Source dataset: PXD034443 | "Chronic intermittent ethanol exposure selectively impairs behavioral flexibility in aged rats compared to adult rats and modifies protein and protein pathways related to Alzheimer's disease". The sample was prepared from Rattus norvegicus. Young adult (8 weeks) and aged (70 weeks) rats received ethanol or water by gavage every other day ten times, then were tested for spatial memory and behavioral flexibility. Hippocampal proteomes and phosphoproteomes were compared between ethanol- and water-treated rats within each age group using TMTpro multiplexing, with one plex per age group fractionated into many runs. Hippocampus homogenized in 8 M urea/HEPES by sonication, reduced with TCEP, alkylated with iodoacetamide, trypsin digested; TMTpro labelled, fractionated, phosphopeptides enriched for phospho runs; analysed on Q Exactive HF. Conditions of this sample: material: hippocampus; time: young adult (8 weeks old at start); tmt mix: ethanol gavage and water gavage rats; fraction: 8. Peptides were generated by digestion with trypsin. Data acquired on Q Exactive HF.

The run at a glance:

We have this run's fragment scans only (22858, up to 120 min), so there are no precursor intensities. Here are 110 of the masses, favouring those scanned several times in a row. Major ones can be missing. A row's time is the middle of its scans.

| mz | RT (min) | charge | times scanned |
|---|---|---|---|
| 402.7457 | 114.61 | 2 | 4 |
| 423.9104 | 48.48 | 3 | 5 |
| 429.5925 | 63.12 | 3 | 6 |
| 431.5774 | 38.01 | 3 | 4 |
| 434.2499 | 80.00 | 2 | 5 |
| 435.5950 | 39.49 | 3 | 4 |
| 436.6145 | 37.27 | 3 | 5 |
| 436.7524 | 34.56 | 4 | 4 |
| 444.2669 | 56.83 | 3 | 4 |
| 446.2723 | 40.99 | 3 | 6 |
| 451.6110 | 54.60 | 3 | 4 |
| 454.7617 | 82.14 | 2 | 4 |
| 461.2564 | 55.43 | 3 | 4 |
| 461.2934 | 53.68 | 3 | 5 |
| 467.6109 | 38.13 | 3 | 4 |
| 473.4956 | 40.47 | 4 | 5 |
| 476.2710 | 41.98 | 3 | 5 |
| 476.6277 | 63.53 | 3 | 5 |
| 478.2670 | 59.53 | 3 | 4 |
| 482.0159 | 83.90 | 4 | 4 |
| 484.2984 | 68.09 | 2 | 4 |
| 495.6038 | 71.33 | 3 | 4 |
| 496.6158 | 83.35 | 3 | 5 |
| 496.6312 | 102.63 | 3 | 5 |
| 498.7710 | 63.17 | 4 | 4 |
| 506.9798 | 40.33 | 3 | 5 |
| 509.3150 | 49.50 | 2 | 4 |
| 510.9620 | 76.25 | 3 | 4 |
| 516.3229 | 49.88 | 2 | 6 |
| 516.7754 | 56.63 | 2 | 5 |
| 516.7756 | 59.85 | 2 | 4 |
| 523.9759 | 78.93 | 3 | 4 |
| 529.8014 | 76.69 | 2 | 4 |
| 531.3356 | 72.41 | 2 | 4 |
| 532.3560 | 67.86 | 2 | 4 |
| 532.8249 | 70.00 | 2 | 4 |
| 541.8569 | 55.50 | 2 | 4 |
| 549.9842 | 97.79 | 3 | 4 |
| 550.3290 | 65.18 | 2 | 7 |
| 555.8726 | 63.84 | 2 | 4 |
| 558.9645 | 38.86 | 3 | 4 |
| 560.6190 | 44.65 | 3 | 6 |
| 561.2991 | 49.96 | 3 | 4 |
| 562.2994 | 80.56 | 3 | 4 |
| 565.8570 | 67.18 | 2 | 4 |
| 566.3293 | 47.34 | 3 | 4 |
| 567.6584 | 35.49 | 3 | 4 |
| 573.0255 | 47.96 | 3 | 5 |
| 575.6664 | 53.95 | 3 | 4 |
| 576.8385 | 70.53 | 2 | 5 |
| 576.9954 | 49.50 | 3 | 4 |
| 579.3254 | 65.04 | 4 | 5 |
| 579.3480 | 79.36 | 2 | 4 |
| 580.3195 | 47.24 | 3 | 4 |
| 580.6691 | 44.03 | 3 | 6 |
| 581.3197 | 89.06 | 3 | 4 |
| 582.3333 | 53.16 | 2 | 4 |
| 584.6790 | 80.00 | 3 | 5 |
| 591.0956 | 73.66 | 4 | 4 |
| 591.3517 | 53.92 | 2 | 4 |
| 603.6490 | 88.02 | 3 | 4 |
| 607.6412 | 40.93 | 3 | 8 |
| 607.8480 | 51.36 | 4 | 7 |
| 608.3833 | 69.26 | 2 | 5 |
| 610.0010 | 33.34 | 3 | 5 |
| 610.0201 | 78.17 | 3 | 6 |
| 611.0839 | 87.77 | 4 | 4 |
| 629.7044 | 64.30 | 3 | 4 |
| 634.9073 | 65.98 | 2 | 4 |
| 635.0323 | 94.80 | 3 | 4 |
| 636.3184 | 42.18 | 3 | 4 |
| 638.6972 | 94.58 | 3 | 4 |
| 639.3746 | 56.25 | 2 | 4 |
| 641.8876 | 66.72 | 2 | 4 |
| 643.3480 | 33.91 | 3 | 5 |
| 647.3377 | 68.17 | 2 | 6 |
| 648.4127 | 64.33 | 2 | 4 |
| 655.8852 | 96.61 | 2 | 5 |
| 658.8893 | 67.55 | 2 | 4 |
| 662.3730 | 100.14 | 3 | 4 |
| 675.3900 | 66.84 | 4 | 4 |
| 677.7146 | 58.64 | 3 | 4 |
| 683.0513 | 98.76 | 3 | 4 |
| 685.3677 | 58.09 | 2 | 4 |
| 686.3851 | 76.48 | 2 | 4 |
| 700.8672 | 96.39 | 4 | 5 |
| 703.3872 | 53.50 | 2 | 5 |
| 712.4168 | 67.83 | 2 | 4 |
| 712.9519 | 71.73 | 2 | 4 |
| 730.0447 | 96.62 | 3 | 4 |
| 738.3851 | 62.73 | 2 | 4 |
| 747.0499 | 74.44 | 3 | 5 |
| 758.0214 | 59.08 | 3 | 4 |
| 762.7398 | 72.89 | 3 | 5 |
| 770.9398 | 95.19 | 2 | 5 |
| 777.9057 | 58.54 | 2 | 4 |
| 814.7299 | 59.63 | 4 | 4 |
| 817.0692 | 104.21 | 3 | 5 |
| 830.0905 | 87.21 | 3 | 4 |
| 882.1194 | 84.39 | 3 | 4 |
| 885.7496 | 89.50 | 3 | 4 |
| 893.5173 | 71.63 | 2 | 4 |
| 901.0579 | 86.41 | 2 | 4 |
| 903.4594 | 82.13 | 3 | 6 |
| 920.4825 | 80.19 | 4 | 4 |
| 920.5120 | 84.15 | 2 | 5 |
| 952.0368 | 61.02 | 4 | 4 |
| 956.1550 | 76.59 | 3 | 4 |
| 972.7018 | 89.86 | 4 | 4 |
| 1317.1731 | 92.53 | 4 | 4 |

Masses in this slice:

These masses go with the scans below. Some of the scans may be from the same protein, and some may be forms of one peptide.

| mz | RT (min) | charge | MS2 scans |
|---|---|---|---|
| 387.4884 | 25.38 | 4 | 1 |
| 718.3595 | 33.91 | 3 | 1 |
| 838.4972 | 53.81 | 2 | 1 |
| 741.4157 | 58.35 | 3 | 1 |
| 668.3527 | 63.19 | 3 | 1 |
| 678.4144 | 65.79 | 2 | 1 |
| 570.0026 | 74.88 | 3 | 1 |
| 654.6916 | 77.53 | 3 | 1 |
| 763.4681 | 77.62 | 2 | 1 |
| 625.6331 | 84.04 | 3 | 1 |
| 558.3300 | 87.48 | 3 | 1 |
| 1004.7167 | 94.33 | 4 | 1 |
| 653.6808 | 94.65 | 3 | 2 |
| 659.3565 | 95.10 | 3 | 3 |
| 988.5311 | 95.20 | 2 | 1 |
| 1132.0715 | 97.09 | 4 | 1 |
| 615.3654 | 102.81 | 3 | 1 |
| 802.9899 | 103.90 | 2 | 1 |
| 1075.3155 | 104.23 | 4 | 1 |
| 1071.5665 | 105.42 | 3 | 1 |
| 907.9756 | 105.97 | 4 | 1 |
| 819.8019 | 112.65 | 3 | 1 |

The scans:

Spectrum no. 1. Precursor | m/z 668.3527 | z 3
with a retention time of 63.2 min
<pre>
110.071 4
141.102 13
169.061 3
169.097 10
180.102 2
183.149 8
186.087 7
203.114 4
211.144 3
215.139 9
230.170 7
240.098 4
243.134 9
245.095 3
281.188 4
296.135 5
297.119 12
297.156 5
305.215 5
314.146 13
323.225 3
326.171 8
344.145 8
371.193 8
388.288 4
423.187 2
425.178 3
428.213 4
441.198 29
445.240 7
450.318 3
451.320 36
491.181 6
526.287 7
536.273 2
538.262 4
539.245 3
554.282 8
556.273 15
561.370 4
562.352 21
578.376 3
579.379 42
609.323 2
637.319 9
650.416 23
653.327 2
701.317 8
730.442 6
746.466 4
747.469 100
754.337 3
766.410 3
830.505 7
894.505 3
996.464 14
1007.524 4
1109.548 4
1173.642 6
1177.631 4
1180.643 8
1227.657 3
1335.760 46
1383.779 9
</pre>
Proposed peptide: LEQGQPIDDLM(ox)PAQK(tmtpro)
Probability: 0.99
What each peak is:
141.10 → internal PA-28
169.10 → internal PA
183.15 → internal PI-28
186.09 → internal QG
211.14 → internal PI
215.14 → a2
243.13 → b2
245.10 → internal M(ox)P
297.16 → internal PAQ
305.22 → tag ion
314.15 → internal QGQ
326.17 → internal PID
344.15 → internal IDD
371.19 → b3
428.21 → b4
441.20 → internal PIDD
451.32 → y1
491.18 → internal DDLM(ox)
538.26 → b5-18
539.25 → b5-17
554.28 → internal PIDDL
556.27 → b5
561.37 → y2-18
562.35 → y2-17
579.38 → y2
650.42 → y3
653.33 → b6
701.32 → internal PIDDLM(ox)
730.44 → y4-17
747.47 → y4
766.41 → b7
830.51 → y5-64
894.51 → y5
996.46 → b9
1109.55 → b10
1173.64 → y8-64
1383.78 → y10-64

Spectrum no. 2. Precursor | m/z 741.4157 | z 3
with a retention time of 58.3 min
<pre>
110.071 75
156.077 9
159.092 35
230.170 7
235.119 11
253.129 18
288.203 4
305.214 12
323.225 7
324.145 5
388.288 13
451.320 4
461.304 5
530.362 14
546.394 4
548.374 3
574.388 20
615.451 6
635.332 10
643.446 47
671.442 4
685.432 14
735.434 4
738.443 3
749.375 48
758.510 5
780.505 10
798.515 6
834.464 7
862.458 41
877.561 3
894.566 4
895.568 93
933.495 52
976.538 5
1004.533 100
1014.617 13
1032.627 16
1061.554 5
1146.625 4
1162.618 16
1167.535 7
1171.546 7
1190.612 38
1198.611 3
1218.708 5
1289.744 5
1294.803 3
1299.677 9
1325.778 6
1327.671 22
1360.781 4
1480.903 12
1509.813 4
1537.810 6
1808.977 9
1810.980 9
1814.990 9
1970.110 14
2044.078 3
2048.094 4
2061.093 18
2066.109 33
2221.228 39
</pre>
Proposed peptide: (tmtpro)-GSGENLAAWHPIK(tmtpro)PH
Probability: 0.99
What each peak is:
110.07 → immonium H
156.08 → y1
159.09 → immonium W
235.12 → y2-18
253.13 → y2
305.21 → tag ion
324.15 → internal WH
530.36 → internal K(tmtpro)P
546.39 → internal IK(tmtpro)
635.33 → b4
643.45 → internal PIK(tmtpro)
685.43 → y3
749.38 → b5
780.51 → y4-18
798.52 → y4
834.46 → a6
862.46 → b6
895.57 → y5
933.50 → b7
976.54 → a8
1004.53 → b8
1032.63 → y6
1162.62 → a9
1190.61 → b9
1218.71 → y7
1289.74 → y8
1299.68 → a10
1327.67 → b10
1360.78 → y9
1509.81 → a12
1537.81 → b12
1970.11 → b13

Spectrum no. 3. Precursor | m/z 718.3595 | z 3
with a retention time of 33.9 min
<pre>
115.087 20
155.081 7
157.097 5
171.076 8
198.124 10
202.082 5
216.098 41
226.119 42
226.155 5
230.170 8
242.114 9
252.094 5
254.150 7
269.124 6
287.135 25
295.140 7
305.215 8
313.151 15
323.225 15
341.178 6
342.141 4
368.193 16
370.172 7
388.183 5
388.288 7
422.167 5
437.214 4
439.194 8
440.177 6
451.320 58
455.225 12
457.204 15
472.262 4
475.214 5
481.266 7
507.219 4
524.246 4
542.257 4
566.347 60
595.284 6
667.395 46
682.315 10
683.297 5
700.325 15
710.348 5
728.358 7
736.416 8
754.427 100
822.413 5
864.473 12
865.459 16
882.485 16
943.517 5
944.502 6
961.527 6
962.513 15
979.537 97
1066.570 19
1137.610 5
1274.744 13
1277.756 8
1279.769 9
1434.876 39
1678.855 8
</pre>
Proposed peptide: TNATSPGVNSSASPQSTDK(tmtpro)
Probability: 0.99
What each peak is:
155.08 → internal PG
157.10 → internal GV
198.12 → internal PQ-28
202.08 → internal NS
216.10 → b2
226.12 → internal PQ
242.11 → internal SPG
254.15 → internal PGV
269.12 → b3-18
287.14 → b3
295.14 → internal SPQ-18
305.22 → tag ion
313.15 → internal SPQ
368.19 → internal PGVN
370.17 → b4-18
388.18 → b4
451.32 → y1
455.23 → internal PGVNS
457.20 → b5-18
475.21 → b5
481.27 → y6-18^2+
542.26 → internal PGVNSS
566.35 → y2
667.40 → y3
710.35 → b8-18
728.36 → b8
736.42 → y4-18
754.43 → y4
864.47 → y5-18
865.46 → y5-17
882.49 → y5
961.53 → y6-18
962.51 → y6-17
979.54 → y6
1066.57 → y7
1137.61 → y8
1678.86 → y14

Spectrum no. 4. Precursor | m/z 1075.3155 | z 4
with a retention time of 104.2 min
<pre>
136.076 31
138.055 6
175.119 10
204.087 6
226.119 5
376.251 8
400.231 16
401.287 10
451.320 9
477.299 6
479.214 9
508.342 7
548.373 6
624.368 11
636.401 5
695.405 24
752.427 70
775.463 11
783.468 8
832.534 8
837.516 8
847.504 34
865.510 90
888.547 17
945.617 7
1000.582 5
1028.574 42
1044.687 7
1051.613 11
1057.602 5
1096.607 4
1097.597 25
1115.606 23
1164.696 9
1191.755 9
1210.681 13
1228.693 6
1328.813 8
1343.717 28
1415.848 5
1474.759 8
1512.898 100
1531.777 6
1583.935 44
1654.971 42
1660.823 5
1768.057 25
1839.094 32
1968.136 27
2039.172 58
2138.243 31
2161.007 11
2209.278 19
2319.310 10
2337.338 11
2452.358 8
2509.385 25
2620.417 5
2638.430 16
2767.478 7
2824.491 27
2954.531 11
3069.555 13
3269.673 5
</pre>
Proposed peptide: (tmtpro)-ATFAGLYSLDMGEEGDQAVAEALAAPSHFVLK(tmtpro)PQR
Probability: 0.99
What each peak is:
136.08 → immonium Y
175.12 → y1
226.12 → internal PQ
376.25 → b1
400.23 → y3
477.30 → b2
479.21 → internal YSLD
624.37 → b3
695.41 → b4
752.43 → b5
783.47 → y11-18^2+
832.53 → y4
837.52 → a6
847.50 → b6-18
865.51 → b6
945.62 → y5
1000.58 → a7
1028.57 → b7
1044.69 → y6
1097.60 → b8-18
1115.61 → b8
1191.76 → y7
1210.68 → b9-18
1228.69 → b9
1328.81 → y8
1343.72 → b10
1415.85 → y9
1474.76 → b11
1512.90 → y10
1531.78 → b12
1583.94 → y11
1654.97 → y12
1660.82 → b13
1768.06 → y13
1839.09 → y14
1968.14 → y15
2039.17 → y16
2138.24 → y17
2161.01 → b18
2209.28 → y18
2319.31 → y19-18
2337.34 → y19
2452.36 → y20
2509.39 → y21
2620.42 → y22-18
2638.43 → y22
2767.48 → y23
2824.49 → y24

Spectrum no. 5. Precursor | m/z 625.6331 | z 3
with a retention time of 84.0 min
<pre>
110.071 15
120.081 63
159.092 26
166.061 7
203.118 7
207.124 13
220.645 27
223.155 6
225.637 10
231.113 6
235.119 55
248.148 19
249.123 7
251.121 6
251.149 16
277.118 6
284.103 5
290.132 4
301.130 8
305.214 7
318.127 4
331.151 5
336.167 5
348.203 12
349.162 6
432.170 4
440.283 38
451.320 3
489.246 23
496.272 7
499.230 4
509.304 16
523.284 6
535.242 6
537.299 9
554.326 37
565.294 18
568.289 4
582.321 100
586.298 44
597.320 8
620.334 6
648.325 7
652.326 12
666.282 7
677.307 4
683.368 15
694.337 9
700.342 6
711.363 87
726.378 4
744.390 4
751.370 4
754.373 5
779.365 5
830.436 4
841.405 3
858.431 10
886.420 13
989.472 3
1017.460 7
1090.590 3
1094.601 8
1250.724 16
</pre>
Proposed peptide: (tmtpro)-NYEFMWNPHLGY
Probability: 0.99
What each peak is:
110.07 → immonium H
120.08 → immonium F
159.09 → immonium W
207.12 → internal PH-28
223.16 → internal HL-28
235.12 → internal PH
249.12 → internal EF-28
251.15 → internal HL
277.12 → internal EF
290.13 → internal MW-28
301.13 → internal WN
305.21 → tag ion
318.13 → internal MW
348.20 → internal PHL
349.16 → internal NPH
432.17 → internal MWN
489.25 → y4
535.24 → internal WNPH
554.33 → a2
565.29 → b2-17
582.32 → b2
586.30 → y5
683.37 → a3
694.34 → b3-17
700.34 → y6
711.36 → b3
830.44 → a4
841.41 → b4-17
858.43 → b4
886.42 → y7
989.47 → b5
1017.46 → y8

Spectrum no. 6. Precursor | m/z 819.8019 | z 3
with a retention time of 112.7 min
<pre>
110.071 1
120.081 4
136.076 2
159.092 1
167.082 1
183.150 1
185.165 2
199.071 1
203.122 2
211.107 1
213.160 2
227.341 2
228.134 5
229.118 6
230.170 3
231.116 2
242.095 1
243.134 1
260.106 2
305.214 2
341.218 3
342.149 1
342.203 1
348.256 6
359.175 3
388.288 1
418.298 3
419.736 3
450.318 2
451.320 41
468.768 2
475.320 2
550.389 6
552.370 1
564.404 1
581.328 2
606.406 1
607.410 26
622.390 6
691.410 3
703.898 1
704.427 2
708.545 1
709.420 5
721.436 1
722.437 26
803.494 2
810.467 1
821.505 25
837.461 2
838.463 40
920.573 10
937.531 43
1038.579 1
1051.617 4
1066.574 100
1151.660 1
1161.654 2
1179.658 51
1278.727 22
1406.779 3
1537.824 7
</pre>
Proposed peptide: (tmtpro)-LGFSEVELVQMVVDGVK(tmtpro)
Probability: 0.99
What each peak is:
120.08 → immonium F
185.17 → internal LV-28
203.12 → internal MV-28
211.11 → internal EV-18
213.16 → internal LV
228.13 → internal VQ
229.12 → internal EV
231.12 → internal MV
243.13 → internal EL
260.11 → internal QM
305.21 → tag ion
341.22 → internal LVQ
342.20 → internal VEL
359.18 → internal VQM
418.30 → b1
451.32 → y1
475.32 → b2
550.39 → y2
607.41 → y3
622.39 → b3
691.41 → b4-18
704.43 → y4-18
709.42 → b4
722.44 → y4
803.49 → y5-18
810.47 → y12^2+
821.51 → y5
838.46 → b5
920.57 → y6
937.53 → b6
1038.58 → a7
1051.62 → y7
1066.57 → b7
1151.66 → a8
1161.65 → b8-18
1179.66 → b8
1278.73 → b9
1406.78 → b10
1537.82 → b11

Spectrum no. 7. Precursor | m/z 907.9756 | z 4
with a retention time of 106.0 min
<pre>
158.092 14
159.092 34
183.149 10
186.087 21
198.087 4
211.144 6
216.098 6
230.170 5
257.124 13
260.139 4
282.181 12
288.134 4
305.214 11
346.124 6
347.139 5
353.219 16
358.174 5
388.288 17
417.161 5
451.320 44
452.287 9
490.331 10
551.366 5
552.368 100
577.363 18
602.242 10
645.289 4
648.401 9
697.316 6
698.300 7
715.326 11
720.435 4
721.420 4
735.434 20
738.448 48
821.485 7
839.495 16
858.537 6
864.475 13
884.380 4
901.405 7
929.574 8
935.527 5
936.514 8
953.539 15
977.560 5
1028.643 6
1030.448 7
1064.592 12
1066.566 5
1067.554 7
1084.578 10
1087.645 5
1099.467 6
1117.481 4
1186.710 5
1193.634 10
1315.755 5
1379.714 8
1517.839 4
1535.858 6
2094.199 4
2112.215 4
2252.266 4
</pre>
Proposed peptide: NAATEDLWESLESASGK(tmtpro)PIAAVMNTWTK(tmtpro)
Probability: 0.99
What each peak is:
158.09 → a2
159.09 → immonium W
183.15 → internal PI-28
186.09 → b2
198.09 → internal NT-18
211.14 → internal PI
216.10 → internal NT
257.12 → b3
260.14 → internal TW-28
282.18 → internal PIA
288.13 → internal TW
305.21 → tag ion
346.12 → internal TED
347.14 → internal MNT
353.22 → internal PIAA
358.17 → b4
417.16 → internal ATED
451.32 → y1
452.29 → internal PIAAV
490.33 → internal GK(tmtpro)
552.37 → y2
577.36 → internal SGK(tmtpro)
602.24 → b6
648.40 → internal ASGK(tmtpro)
697.32 → b7-18
698.30 → b7-17
715.33 → b7
720.44 → y3-18
721.42 → y3-17
738.45 → y3
821.49 → y4-18
839.50 → y4
884.38 → b8-17
901.41 → b8
935.53 → y5-18
936.51 → y5-17
953.54 → y5
1030.45 → b9
1066.57 → y6-18
1067.55 → y6-17
1084.58 → y6
1099.47 → b10-18
1117.48 → b10
1517.84 → y11-18
1535.86 → y11
2094.20 → y14-18
2112.22 → y14
2252.27 → y16-18

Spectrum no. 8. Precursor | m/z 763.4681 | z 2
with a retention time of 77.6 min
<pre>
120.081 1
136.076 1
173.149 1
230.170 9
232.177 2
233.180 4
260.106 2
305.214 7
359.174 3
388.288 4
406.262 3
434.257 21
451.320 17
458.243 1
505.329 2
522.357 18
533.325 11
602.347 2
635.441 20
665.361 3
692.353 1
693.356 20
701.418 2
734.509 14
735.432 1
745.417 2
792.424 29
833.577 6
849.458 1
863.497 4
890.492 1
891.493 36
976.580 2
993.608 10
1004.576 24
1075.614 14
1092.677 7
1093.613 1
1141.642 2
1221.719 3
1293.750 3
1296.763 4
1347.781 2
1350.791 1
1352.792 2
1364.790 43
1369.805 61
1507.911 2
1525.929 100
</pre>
Proposed peptide: (tmtpro)-EVC(cam)VVLAK(tmtpro)
Probability: 0.99
What each peak is:
260.11 → internal VC(cam)
305.21 → tag ion
359.17 → internal VC(cam)V
406.26 → a1
434.26 → b1
451.32 → y1
458.24 → internal VC(cam)VV
505.33 → a2
522.36 → y2
533.33 → b2
635.44 → y3
665.36 → a3
693.36 → b3
734.51 → y4
792.42 → b4
833.58 → y5
863.50 → a5
891.49 → b5
976.58 → y6-17
993.61 → y6
1004.58 → b6
1075.61 → b7
1092.68 → y7
1525.93 → precursor

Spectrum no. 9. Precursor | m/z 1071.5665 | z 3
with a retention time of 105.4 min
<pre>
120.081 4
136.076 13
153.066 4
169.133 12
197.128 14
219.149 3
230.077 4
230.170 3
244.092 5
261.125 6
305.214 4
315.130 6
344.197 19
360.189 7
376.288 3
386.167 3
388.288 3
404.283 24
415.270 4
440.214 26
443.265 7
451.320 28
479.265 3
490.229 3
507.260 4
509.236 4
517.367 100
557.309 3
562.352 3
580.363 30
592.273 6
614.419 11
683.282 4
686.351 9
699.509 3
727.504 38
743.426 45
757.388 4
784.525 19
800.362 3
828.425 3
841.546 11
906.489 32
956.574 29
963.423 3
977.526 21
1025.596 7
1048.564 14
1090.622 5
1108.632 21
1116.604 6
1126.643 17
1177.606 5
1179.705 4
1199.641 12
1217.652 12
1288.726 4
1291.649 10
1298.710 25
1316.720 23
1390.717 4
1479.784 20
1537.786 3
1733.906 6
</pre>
Proposed peptide: (tmtpro)-VIPLGGDC(cam)TVYPVFVNEAAYYEK(tmtpro)
Probability: 0.99
What each peak is:
120.08 → immonium F
136.08 → immonium Y
169.13 → internal PV-28
197.13 → internal PV
230.08 → internal GGD
244.09 → internal NE
261.13 → internal YP
305.21 → tag ion
315.13 → internal NEA
344.20 → internal PVF
376.29 → a1
386.17 → internal NEAA
404.28 → b1
440.21 → internal PLGGD
443.27 → internal PVFV
451.32 → y1
490.23 → internal FVNE
507.26 → internal YPVF
517.37 → b2
557.31 → internal PVFVN
562.35 → y2-18
580.36 → y2
614.42 → b3
686.35 → internal PVFVNE
699.51 → a4
727.50 → b4
743.43 → y3
784.53 → b5
841.55 → b6
906.49 → y4
956.57 → b7
977.53 → y5
1048.56 → y6
1116.60 → b8
1177.61 → y7
1199.64 → b9-18
1217.65 → b9
1288.73 → a10
1291.65 → y8
1298.71 → b10-18
1316.72 → b10
1390.72 → y9
1479.78 → b11
1537.79 → y10
1733.91 → y12

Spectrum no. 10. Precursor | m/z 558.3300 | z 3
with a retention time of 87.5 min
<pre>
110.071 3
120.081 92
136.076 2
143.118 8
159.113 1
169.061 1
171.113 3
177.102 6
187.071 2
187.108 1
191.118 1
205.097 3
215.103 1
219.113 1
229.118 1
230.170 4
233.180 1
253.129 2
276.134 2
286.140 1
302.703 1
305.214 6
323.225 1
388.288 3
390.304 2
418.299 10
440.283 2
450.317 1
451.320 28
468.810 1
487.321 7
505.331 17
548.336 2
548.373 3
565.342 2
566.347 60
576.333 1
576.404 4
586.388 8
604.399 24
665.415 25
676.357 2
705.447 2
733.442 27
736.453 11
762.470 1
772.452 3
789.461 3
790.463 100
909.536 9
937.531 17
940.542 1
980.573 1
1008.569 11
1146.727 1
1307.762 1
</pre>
Proposed peptide: (tmtpro)-LSVEGFAVDK(tmtpro)
Probability: 0.99
What each peak is:
120.08 → immonium F
143.12 → internal AV-28
159.11 → internal SV-28
169.06 → internal EG-18
171.11 → internal AV
177.10 → internal GF-28
187.07 → internal EG
187.11 → internal SV
191.12 → internal FA-28
205.10 → internal GF
215.10 → internal VD
219.11 → internal FA
229.12 → internal VE
276.13 → internal GFA
286.14 → internal VEG
305.21 → tag ion
390.30 → a1
418.30 → b1
451.32 → y1
487.32 → b2-18
505.33 → b2
548.34 → y2-18
566.35 → y2
576.40 → a3
586.39 → b3-18
604.40 → b3
665.42 → y3
705.45 → a4
733.44 → b4
736.45 → y4
762.47 → a5
772.45 → b5-18
790.46 → b5
909.54 → a6
937.53 → b6
940.54 → y6
980.57 → a7
1008.57 → b7

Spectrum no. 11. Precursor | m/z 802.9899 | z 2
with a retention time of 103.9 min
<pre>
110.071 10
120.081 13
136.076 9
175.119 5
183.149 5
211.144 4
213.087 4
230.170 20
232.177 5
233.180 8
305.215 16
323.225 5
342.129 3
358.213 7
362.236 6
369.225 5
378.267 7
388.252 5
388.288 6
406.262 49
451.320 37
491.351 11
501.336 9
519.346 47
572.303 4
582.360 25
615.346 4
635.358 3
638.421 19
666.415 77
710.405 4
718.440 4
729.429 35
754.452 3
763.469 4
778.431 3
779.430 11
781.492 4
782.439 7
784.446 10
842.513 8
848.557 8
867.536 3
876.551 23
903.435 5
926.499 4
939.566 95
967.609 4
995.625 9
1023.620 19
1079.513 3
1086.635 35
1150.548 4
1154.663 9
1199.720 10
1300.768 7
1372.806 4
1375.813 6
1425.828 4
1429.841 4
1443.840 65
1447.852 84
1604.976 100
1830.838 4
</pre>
Proposed peptide: (tmtpro)-TIFPLFMK(tmtpro)
Probability: 0.99
What each peak is:
120.08 → immonium F
183.15 → internal PL-28
211.14 → internal PL
305.22 → tag ion
358.21 → internal IFP
378.27 → a1
406.26 → b1
451.32 → y1
491.35 → a2
501.34 → b2-18
519.35 → b2
582.36 → y2
638.42 → a3
666.42 → b3
729.43 → y3
763.47 → b4
842.51 → y4
848.56 → a5
876.55 → b5
939.57 → y5
995.63 → a6
1023.62 → b6
1086.64 → y6
1154.66 → b7
1199.72 → y7
1604.98 → precursor

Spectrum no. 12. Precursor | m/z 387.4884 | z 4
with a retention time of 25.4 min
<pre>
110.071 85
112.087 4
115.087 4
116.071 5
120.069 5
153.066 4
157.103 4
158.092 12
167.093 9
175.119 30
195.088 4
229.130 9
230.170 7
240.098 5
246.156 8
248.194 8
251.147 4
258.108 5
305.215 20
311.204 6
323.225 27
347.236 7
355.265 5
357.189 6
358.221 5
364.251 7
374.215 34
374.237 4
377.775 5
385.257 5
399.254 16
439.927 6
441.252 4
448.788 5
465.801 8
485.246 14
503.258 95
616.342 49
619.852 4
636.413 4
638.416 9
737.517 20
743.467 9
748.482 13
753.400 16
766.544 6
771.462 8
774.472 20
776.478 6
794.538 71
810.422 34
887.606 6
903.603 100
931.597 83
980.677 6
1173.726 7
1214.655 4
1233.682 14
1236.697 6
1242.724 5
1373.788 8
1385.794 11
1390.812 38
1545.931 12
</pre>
Proposed peptide: (tmtpro)-K(tmtpro)GHIEQAR
Probability: 0.99
What each peak is:
110.07 → immonium H
112.09 → immonium R-17
158.09 → y1-17
167.09 → internal GH-28
175.12 → y1
195.09 → internal GH
229.13 → y2-17
240.10 → internal EQ-18
246.16 → y2
258.11 → internal EQ
305.22 → tag ion
311.20 → b3^3+
357.19 → y3-17
374.22 → y3
485.25 → y4-18
503.26 → y4
616.34 → y5
737.52 → b1
753.40 → y6
766.54 → a2
794.54 → b2
810.42 → y7
903.60 → a3
931.60 → b3
1173.73 → b5

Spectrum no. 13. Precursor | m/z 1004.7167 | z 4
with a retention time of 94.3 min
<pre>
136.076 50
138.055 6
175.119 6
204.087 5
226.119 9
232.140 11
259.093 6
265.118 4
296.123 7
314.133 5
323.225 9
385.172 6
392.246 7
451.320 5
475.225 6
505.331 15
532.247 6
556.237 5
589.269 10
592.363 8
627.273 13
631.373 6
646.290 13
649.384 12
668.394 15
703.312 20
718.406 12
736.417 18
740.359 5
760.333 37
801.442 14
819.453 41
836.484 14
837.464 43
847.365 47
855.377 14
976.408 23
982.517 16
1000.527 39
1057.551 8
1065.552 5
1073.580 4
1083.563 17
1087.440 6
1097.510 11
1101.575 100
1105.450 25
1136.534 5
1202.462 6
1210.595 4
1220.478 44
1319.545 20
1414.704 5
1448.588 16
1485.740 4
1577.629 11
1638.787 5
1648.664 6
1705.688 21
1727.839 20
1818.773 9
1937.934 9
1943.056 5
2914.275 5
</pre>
Proposed peptide: (tmtpro)-SISGSTYTPSEAGNALDLELGAEEVDEESGGGGGGGEGR
Probability: 0.99
What each peak is:
136.08 → immonium Y
175.12 → y1
232.14 → y2
259.09 → internal EE
265.12 → internal TY
296.12 → internal PSE-18
314.13 → internal PSE
385.17 → internal PSEA
392.25 → b1
475.23 → y5
505.33 → b2
532.25 → y6
556.24 → internal PSEAGN
589.27 → y7
592.36 → b3
631.37 → b4-18
646.29 → y8
649.38 → b4
703.31 → y9
718.41 → b5-18
736.42 → b5
760.33 → y10
819.45 → b6-18
837.46 → b6
847.37 → y11
976.41 → y12
982.52 → b7-18
1000.53 → b7
1073.58 → a8
1083.56 → b8-18
1087.44 → y13-18
1101.58 → b8
1105.45 → y13
1202.46 → y14-18
1220.48 → y14
1319.55 → y15
1414.70 → b11
1448.59 → y16
1485.74 → b12
1577.63 → y17
1638.79 → b14-18
1648.66 → y18
1705.69 → y19
1727.84 → b15
1818.77 → y20
1937.93 → b17-18

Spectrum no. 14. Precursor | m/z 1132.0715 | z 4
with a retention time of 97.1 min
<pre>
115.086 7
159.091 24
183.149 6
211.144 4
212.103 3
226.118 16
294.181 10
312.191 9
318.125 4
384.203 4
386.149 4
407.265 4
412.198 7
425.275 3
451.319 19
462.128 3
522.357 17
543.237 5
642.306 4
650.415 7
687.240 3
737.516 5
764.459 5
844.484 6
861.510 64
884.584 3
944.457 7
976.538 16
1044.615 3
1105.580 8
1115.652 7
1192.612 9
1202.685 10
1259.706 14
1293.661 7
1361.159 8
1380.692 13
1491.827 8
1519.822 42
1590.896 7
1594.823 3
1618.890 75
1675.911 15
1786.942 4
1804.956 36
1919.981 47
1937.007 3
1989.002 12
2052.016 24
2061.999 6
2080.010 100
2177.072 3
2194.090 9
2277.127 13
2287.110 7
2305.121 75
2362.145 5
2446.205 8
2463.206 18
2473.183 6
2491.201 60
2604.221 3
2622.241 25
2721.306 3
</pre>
Proposed peptide: (tmtpro)-K(tmtpro)FC(cam)ASGPYVGEDC(cam)PQWMVPITISTSEDPNQAK(tmtpro)
Probability: 0.99
What each peak is:
159.09 → immonium W
183.15 → internal PI-28
211.14 → internal PI
212.10 → internal PN
226.12 → internal PQ
294.18 → internal PIT-18
312.19 → internal PIT
318.13 → internal WM
386.15 → internal C(cam)PQ
412.20 → internal PQW
425.28 → internal PITI
451.32 → y1
462.13 → internal GEDC(cam)
522.36 → y2
543.24 → internal PQWM
642.31 → internal PQWMV
650.42 → y3
737.52 → b1
764.46 → y4
844.48 → y5-17
861.51 → y5
884.58 → b2
976.54 → y6
1044.62 → b3
1105.58 → y7
1115.65 → b4
1192.61 → y8
1202.69 → b5
1259.71 → b6
1293.66 → y9
1361.16 → b18^2+
1380.69 → y10
1491.83 → a8
1519.82 → b8
1590.90 → a9
1594.82 → y12
1618.89 → b9
1675.91 → b10
1786.94 → b11-18
1804.96 → b11
1919.98 → b12
2052.02 → a13
2062.00 → b13-18
2080.01 → b13
2177.07 → b14
2277.13 → a15
2287.11 → b15-18
2305.12 → b15
2463.21 → a16
2473.18 → b16-18
2491.20 → b16
2604.22 → b17-18
2622.24 → b17
2721.31 → b18

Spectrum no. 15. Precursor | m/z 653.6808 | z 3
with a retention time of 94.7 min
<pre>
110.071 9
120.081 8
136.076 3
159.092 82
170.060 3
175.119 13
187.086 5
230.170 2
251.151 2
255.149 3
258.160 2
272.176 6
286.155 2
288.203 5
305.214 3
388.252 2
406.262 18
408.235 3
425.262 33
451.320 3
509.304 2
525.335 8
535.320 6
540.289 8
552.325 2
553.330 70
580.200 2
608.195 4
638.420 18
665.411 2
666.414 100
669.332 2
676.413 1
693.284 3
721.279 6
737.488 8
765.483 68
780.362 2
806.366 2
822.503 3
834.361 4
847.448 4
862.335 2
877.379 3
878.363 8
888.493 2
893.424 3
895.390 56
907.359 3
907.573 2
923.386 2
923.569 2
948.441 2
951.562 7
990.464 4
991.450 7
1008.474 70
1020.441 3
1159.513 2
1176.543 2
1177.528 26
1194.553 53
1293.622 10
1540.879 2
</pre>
Proposed peptide: (tmtpro)-TFLVWIN(-nh3)EEDHLR
Probability: 0.75
Also possible: other, 0.25
What each peak is:
110.07 → immonium H
120.08 → immonium F
159.09 → immonium W
175.12 → y1
251.15 → internal HL
258.16 → internal VW-28
286.16 → internal VW
288.20 → y2
305.21 → tag ion
406.26 → b1
408.24 → y3-17
425.26 → y3
525.34 → a2
535.32 → b2-18
540.29 → y4
553.33 → b2
638.42 → a3
666.41 → b3
669.33 → y5
737.49 → a4
765.48 → b4
780.36 → y6-18
877.38 → y7-18
878.36 → y7-17
895.39 → y7
923.57 → a5
951.56 → b5
990.46 → y8-18
991.45 → y8-17
1008.47 → y8
1176.54 → y9-18
1177.53 → y9-17
1194.55 → y9
1293.62 → y10

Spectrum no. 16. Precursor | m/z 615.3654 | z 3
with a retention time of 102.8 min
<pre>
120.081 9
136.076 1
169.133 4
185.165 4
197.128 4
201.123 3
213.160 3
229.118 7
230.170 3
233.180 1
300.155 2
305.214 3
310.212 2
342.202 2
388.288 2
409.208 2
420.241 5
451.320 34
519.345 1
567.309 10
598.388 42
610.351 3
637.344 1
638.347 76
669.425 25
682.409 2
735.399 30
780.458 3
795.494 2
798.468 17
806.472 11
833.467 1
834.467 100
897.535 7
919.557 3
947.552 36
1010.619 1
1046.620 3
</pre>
Proposed peptide: (tmtpro)-DFAPVIVEAFK(tmtpro)
Probability: 0.99
What each peak is:
120.08 → immonium F
169.13 → internal PV-28
185.17 → internal VI-28
197.13 → internal PV
201.12 → internal VE-28
213.16 → internal VI
229.12 → internal VE
300.16 → internal VEA
305.21 → tag ion
310.21 → internal PVI
342.20 → internal IVE
420.24 → b1
451.32 → y1
567.31 → b2
598.39 → y2
610.35 → a3
638.35 → b3
669.43 → y3
735.40 → b4
780.46 → y4-18
798.47 → y4
806.47 → a5
834.47 → b5
897.54 → y5
919.56 → a6
947.55 → b6
1010.62 → y6
1046.62 → b7

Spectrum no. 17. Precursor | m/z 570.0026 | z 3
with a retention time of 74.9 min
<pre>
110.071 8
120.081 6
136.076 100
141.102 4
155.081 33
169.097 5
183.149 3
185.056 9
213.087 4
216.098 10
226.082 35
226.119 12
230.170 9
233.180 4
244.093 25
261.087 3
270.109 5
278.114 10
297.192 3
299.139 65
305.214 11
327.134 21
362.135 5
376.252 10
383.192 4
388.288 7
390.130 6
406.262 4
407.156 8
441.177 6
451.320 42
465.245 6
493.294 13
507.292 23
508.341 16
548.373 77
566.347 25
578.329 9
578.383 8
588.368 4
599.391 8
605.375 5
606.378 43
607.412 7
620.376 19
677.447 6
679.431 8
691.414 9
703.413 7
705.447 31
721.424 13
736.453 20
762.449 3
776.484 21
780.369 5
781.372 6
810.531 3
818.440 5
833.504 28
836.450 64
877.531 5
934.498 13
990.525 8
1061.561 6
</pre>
Proposed peptide: (tmtpro)-AMLTDPGAVPK(tmtpro)
Probability: 0.99
What each peak is:
226.12 → internal PGA
270.11 → internal DPG
305.21 → tag ion
376.25 → b1
451.32 → y1
507.29 → b2
548.37 → y2
620.38 → b3
703.41 → b4-18
721.42 → b4
818.44 → b5-18
836.45 → b5
990.53 → b7
1061.56 → b8

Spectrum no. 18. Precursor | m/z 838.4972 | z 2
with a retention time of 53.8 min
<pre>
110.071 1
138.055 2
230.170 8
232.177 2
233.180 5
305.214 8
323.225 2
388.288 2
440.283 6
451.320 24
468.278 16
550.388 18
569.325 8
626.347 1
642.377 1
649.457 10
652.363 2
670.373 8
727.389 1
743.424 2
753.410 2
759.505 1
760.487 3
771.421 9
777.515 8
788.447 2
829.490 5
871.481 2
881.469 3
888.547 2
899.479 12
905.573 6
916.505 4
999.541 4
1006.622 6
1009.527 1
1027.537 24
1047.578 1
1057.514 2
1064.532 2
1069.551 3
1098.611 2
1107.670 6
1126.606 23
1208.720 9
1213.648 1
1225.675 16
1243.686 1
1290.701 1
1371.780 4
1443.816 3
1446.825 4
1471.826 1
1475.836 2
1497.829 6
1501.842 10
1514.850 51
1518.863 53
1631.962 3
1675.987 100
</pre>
Proposed peptide: (tmtpro)-YTTTQQVVK(tmtpro)
Probability: 0.99
What each peak is:
305.21 → tag ion
440.28 → a1
451.32 → y1
468.28 → b1
550.39 → y2
569.33 → b2
642.38 → a3
649.46 → y3
652.36 → b3-18
670.37 → b3
743.42 → a4
753.41 → b4-18
759.51 → y4-18
760.49 → y4-17
771.42 → b4
777.52 → y4
829.49 → precursor-18^2+
871.48 → a5
881.47 → b5-18
888.55 → y5-17
899.48 → b5
905.57 → y5
999.54 → a6
1006.62 → y6
1009.53 → b6-18
1027.54 → b6
1098.61 → a7
1107.67 → y7
1126.61 → b7
1208.72 → y8
1225.68 → b8
1675.99 → precursor

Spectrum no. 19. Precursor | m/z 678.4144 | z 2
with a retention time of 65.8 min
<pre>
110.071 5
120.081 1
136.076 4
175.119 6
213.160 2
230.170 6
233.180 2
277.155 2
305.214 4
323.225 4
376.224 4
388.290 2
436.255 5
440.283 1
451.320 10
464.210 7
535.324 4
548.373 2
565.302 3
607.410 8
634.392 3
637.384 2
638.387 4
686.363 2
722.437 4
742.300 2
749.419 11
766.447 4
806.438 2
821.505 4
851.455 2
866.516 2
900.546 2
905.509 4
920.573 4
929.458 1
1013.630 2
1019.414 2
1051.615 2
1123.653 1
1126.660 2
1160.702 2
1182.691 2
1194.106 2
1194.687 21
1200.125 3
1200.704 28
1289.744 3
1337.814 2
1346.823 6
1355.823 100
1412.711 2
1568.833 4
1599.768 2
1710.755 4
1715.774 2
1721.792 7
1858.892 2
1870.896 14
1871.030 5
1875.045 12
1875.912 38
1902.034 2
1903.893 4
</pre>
Against scan 6, the neutral mass is about 1101.57 Da lighter. Recurring here: scan 6's y1, y3, y4, y5 and y6. Moved by the same mass: scan 6's b11 to 436.26 (b1 here).
Proposed peptide: (tmtpro)-MVVDGVK(tmtpro)
Probability: 0.85
Also possible: other, 0.15
What each peak is:
305.21 → tag ion
436.26 → b1
451.32 → y1
535.32 → b2
607.41 → y3
634.39 → b3
722.44 → y4
749.42 → b4
806.44 → b5
821.51 → y5
905.51 → b6
920.57 → y6
1355.82 → precursor

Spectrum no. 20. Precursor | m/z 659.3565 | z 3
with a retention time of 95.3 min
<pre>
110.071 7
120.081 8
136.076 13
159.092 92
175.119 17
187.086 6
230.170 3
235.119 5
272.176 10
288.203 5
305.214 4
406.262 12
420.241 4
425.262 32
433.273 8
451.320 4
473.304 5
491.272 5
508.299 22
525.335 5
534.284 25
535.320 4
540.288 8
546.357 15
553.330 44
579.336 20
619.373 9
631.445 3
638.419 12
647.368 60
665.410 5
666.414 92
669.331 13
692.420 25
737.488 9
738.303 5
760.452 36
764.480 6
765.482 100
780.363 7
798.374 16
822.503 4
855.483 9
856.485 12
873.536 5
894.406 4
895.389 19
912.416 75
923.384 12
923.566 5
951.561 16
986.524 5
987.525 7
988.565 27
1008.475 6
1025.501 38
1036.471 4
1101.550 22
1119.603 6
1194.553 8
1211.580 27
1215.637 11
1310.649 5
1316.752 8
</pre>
Proposed peptide: (tmtpro)-TFLVWINEEDHLR
Probability: 0.99
What each peak is:
110.07 → immonium H
120.08 → immonium F
159.09 → immonium W
175.12 → y1
288.20 → y2
305.21 → tag ion
406.26 → b1
425.26 → y3
525.34 → a2
535.32 → b2-18
540.29 → y4
553.33 → b2
638.42 → a3
666.41 → b3
669.33 → y5
737.49 → a4
765.48 → b4
780.36 → y6-18
798.37 → y6
894.41 → y7-18
895.39 → y7-17
912.42 → y7
923.57 → a5
951.56 → b5
1008.48 → y8-17
1025.50 → y8
1194.55 → y9-17
1211.58 → y9
1310.65 → y10

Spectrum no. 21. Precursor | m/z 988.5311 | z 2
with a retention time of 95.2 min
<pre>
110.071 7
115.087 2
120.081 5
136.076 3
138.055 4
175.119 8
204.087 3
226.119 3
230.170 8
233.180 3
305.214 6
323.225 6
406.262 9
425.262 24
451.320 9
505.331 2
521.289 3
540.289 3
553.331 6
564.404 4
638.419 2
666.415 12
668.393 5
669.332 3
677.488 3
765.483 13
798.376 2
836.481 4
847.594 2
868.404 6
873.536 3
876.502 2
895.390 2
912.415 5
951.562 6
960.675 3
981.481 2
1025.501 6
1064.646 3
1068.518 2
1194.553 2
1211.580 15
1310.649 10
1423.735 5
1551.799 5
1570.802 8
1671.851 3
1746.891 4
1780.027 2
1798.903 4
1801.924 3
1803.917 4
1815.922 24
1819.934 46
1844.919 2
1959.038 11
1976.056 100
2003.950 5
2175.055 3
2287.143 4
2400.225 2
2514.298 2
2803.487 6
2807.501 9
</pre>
The same neutral mass as scan 20, at another charge and at about the same time. Shared peaks include that scan's y3, y4, y5, y6, y7, y8, y9 and y10.
Proposed peptide: (tmtpro)-TFLVWINEEDHLR
Probability: 0.99
What each peak is:
110.07 → immonium H
120.08 → immonium F
175.12 → y1
305.21 → tag ion
406.26 → b1
425.26 → y3
540.29 → y4
553.33 → b2
638.42 → a3
666.42 → b3
669.33 → y5
765.48 → b4
798.38 → y6
895.39 → y7-17
912.42 → y7
951.56 → b5
1025.50 → y8
1064.65 → b6
1194.55 → y9-17
1211.58 → y9
1310.65 → y10
1423.74 → y11
1551.80 → b10
1570.80 → y12
1976.06 → precursor

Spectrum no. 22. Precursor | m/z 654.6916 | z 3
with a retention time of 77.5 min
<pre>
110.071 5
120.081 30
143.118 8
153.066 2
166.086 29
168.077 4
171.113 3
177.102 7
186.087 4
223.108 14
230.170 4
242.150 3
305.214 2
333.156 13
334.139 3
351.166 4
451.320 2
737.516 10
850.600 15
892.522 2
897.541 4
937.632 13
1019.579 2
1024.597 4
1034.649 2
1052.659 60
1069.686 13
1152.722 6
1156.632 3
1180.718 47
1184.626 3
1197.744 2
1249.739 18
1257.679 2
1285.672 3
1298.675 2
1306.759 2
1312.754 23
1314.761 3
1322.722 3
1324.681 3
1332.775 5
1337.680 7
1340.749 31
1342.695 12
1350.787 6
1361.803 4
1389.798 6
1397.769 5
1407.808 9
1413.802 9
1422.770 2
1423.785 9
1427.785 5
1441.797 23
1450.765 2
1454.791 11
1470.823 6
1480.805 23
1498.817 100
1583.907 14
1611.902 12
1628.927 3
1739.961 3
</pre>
Proposed peptide: (tmtpro)-K(tmtpro)LSDQC(cam)TGLQGF
Probability: 0.99
What each peak is:
120.08 → immonium F
143.12 → internal GL-28
166.09 → y1
171.11 → internal GL
186.09 → internal QG
223.11 → y2
242.15 → internal LQ
305.21 → tag ion
333.16 → y3-18
334.14 → y3-17
351.17 → y3
737.52 → b1
850.60 → b2
937.63 → b3
1034.65 → b4-18
1052.66 → b4
1152.72 → a5
1180.72 → b5
1312.75 → a6
1340.75 → b6
1413.80 → a7
1423.79 → b7-18
1441.80 → b7
1470.82 → a8
1480.81 → b8-18
1498.82 → b8
1583.91 → a9
1611.90 → b9
1739.96 → b10

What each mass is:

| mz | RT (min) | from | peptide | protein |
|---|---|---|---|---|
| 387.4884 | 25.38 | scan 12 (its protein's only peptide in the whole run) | (tmtpro)-K(tmtpro)GHIEQAR | Ttc8 (rests on one peptide) |
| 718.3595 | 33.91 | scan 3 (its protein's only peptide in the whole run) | TNATSPGVNSSASPQSTDK(tmtpro) | Srgap2 (rests on one peptide) |
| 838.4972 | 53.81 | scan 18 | (tmtpro)-YTTTQQVVK(tmtpro) | Ubr4 |
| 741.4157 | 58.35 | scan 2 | (tmtpro)-GSGENLAAWHPIK(tmtpro)PH | Nptxr |
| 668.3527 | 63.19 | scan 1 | LEQGQPIDDLM(ox)PAQK(tmtpro) | Ckb |
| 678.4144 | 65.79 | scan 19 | (tmtpro)-MVVDGVK(tmtpro) | Ckb |
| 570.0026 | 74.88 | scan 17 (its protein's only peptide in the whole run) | (tmtpro)-AMLTDPGAVPK(tmtpro) | Zdhhc3 (rests on one peptide) |
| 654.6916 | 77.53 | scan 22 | (tmtpro)-K(tmtpro)LSDQC(cam)TGLQGF | Tuba4a |
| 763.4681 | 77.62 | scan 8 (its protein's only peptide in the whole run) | (tmtpro)-EVC(cam)VVLAK(tmtpro) | Chmp3 (rests on one peptide) |
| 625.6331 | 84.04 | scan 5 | (tmtpro)-NYEFMWNPHLGY | Ckb |
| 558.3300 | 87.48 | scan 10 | (tmtpro)-LSVEGFAVDK(tmtpro) | Npepps |
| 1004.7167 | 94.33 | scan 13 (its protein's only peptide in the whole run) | (tmtpro)-SISGSTYTPSEAGNALDLELGAEEVDEESGGGGGGGEGR | Maf1 (rests on one peptide) |
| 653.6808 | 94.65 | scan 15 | (tmtpro)-TFLVWIN(-nh3)EEDHLR (uncertain) | Ckb, if the peptide is right |
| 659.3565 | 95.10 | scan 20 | (tmtpro)-TFLVWINEEDHLR | Ckb |
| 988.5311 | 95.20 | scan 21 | (tmtpro)-TFLVWINEEDHLR | Ckb |
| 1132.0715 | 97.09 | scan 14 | (tmtpro)-K(tmtpro)FC(cam)ASGPYVGEDC(cam)PQWMVPITISTSEDPNQAK(tmtpro) | Npepps |
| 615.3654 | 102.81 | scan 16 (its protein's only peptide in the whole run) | (tmtpro)-DFAPVIVEAFK(tmtpro) | Regulation of nuclear pre-mRNA domain-containing protein 1A (A6J2K6) (rests on one peptide) |
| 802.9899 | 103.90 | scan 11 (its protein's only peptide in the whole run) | (tmtpro)-TIFPLFMK(tmtpro) | Ctnnbl1 (rests on one peptide) |
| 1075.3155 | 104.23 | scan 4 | (tmtpro)-ATFAGLYSLDMGEEGDQAVAEALAAPSHFVLK(tmtpro)PQR | Gss |
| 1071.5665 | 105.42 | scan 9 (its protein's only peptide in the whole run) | (tmtpro)-VIPLGGDC(cam)TVYPVFVNEAAYYEK(tmtpro) | Aspa (rests on one peptide) |
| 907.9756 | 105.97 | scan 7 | NAATEDLWESLESASGK(tmtpro)PIAAVMNTWTK(tmtpro) | Npepps |
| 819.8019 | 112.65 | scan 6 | (tmtpro)-LGFSEVELVQMVVDGVK(tmtpro) | Ckb |

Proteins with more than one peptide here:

- Scans 1, 5, 6, 19, 20 and 21: 5 peptides of Creatine kinase B-type (Ckb, P07335). These scans cover residues 224-236, 268-279, 342-358 and 367-381 of its 381 residues. Scan 15 may belong here too.
- Scans 7, 10 and 14: 3 peptides of Aminopeptidase (Npepps, F1M9V7). These scans cover residues 473-500, 526-557 and 855-864 of its 920 residues.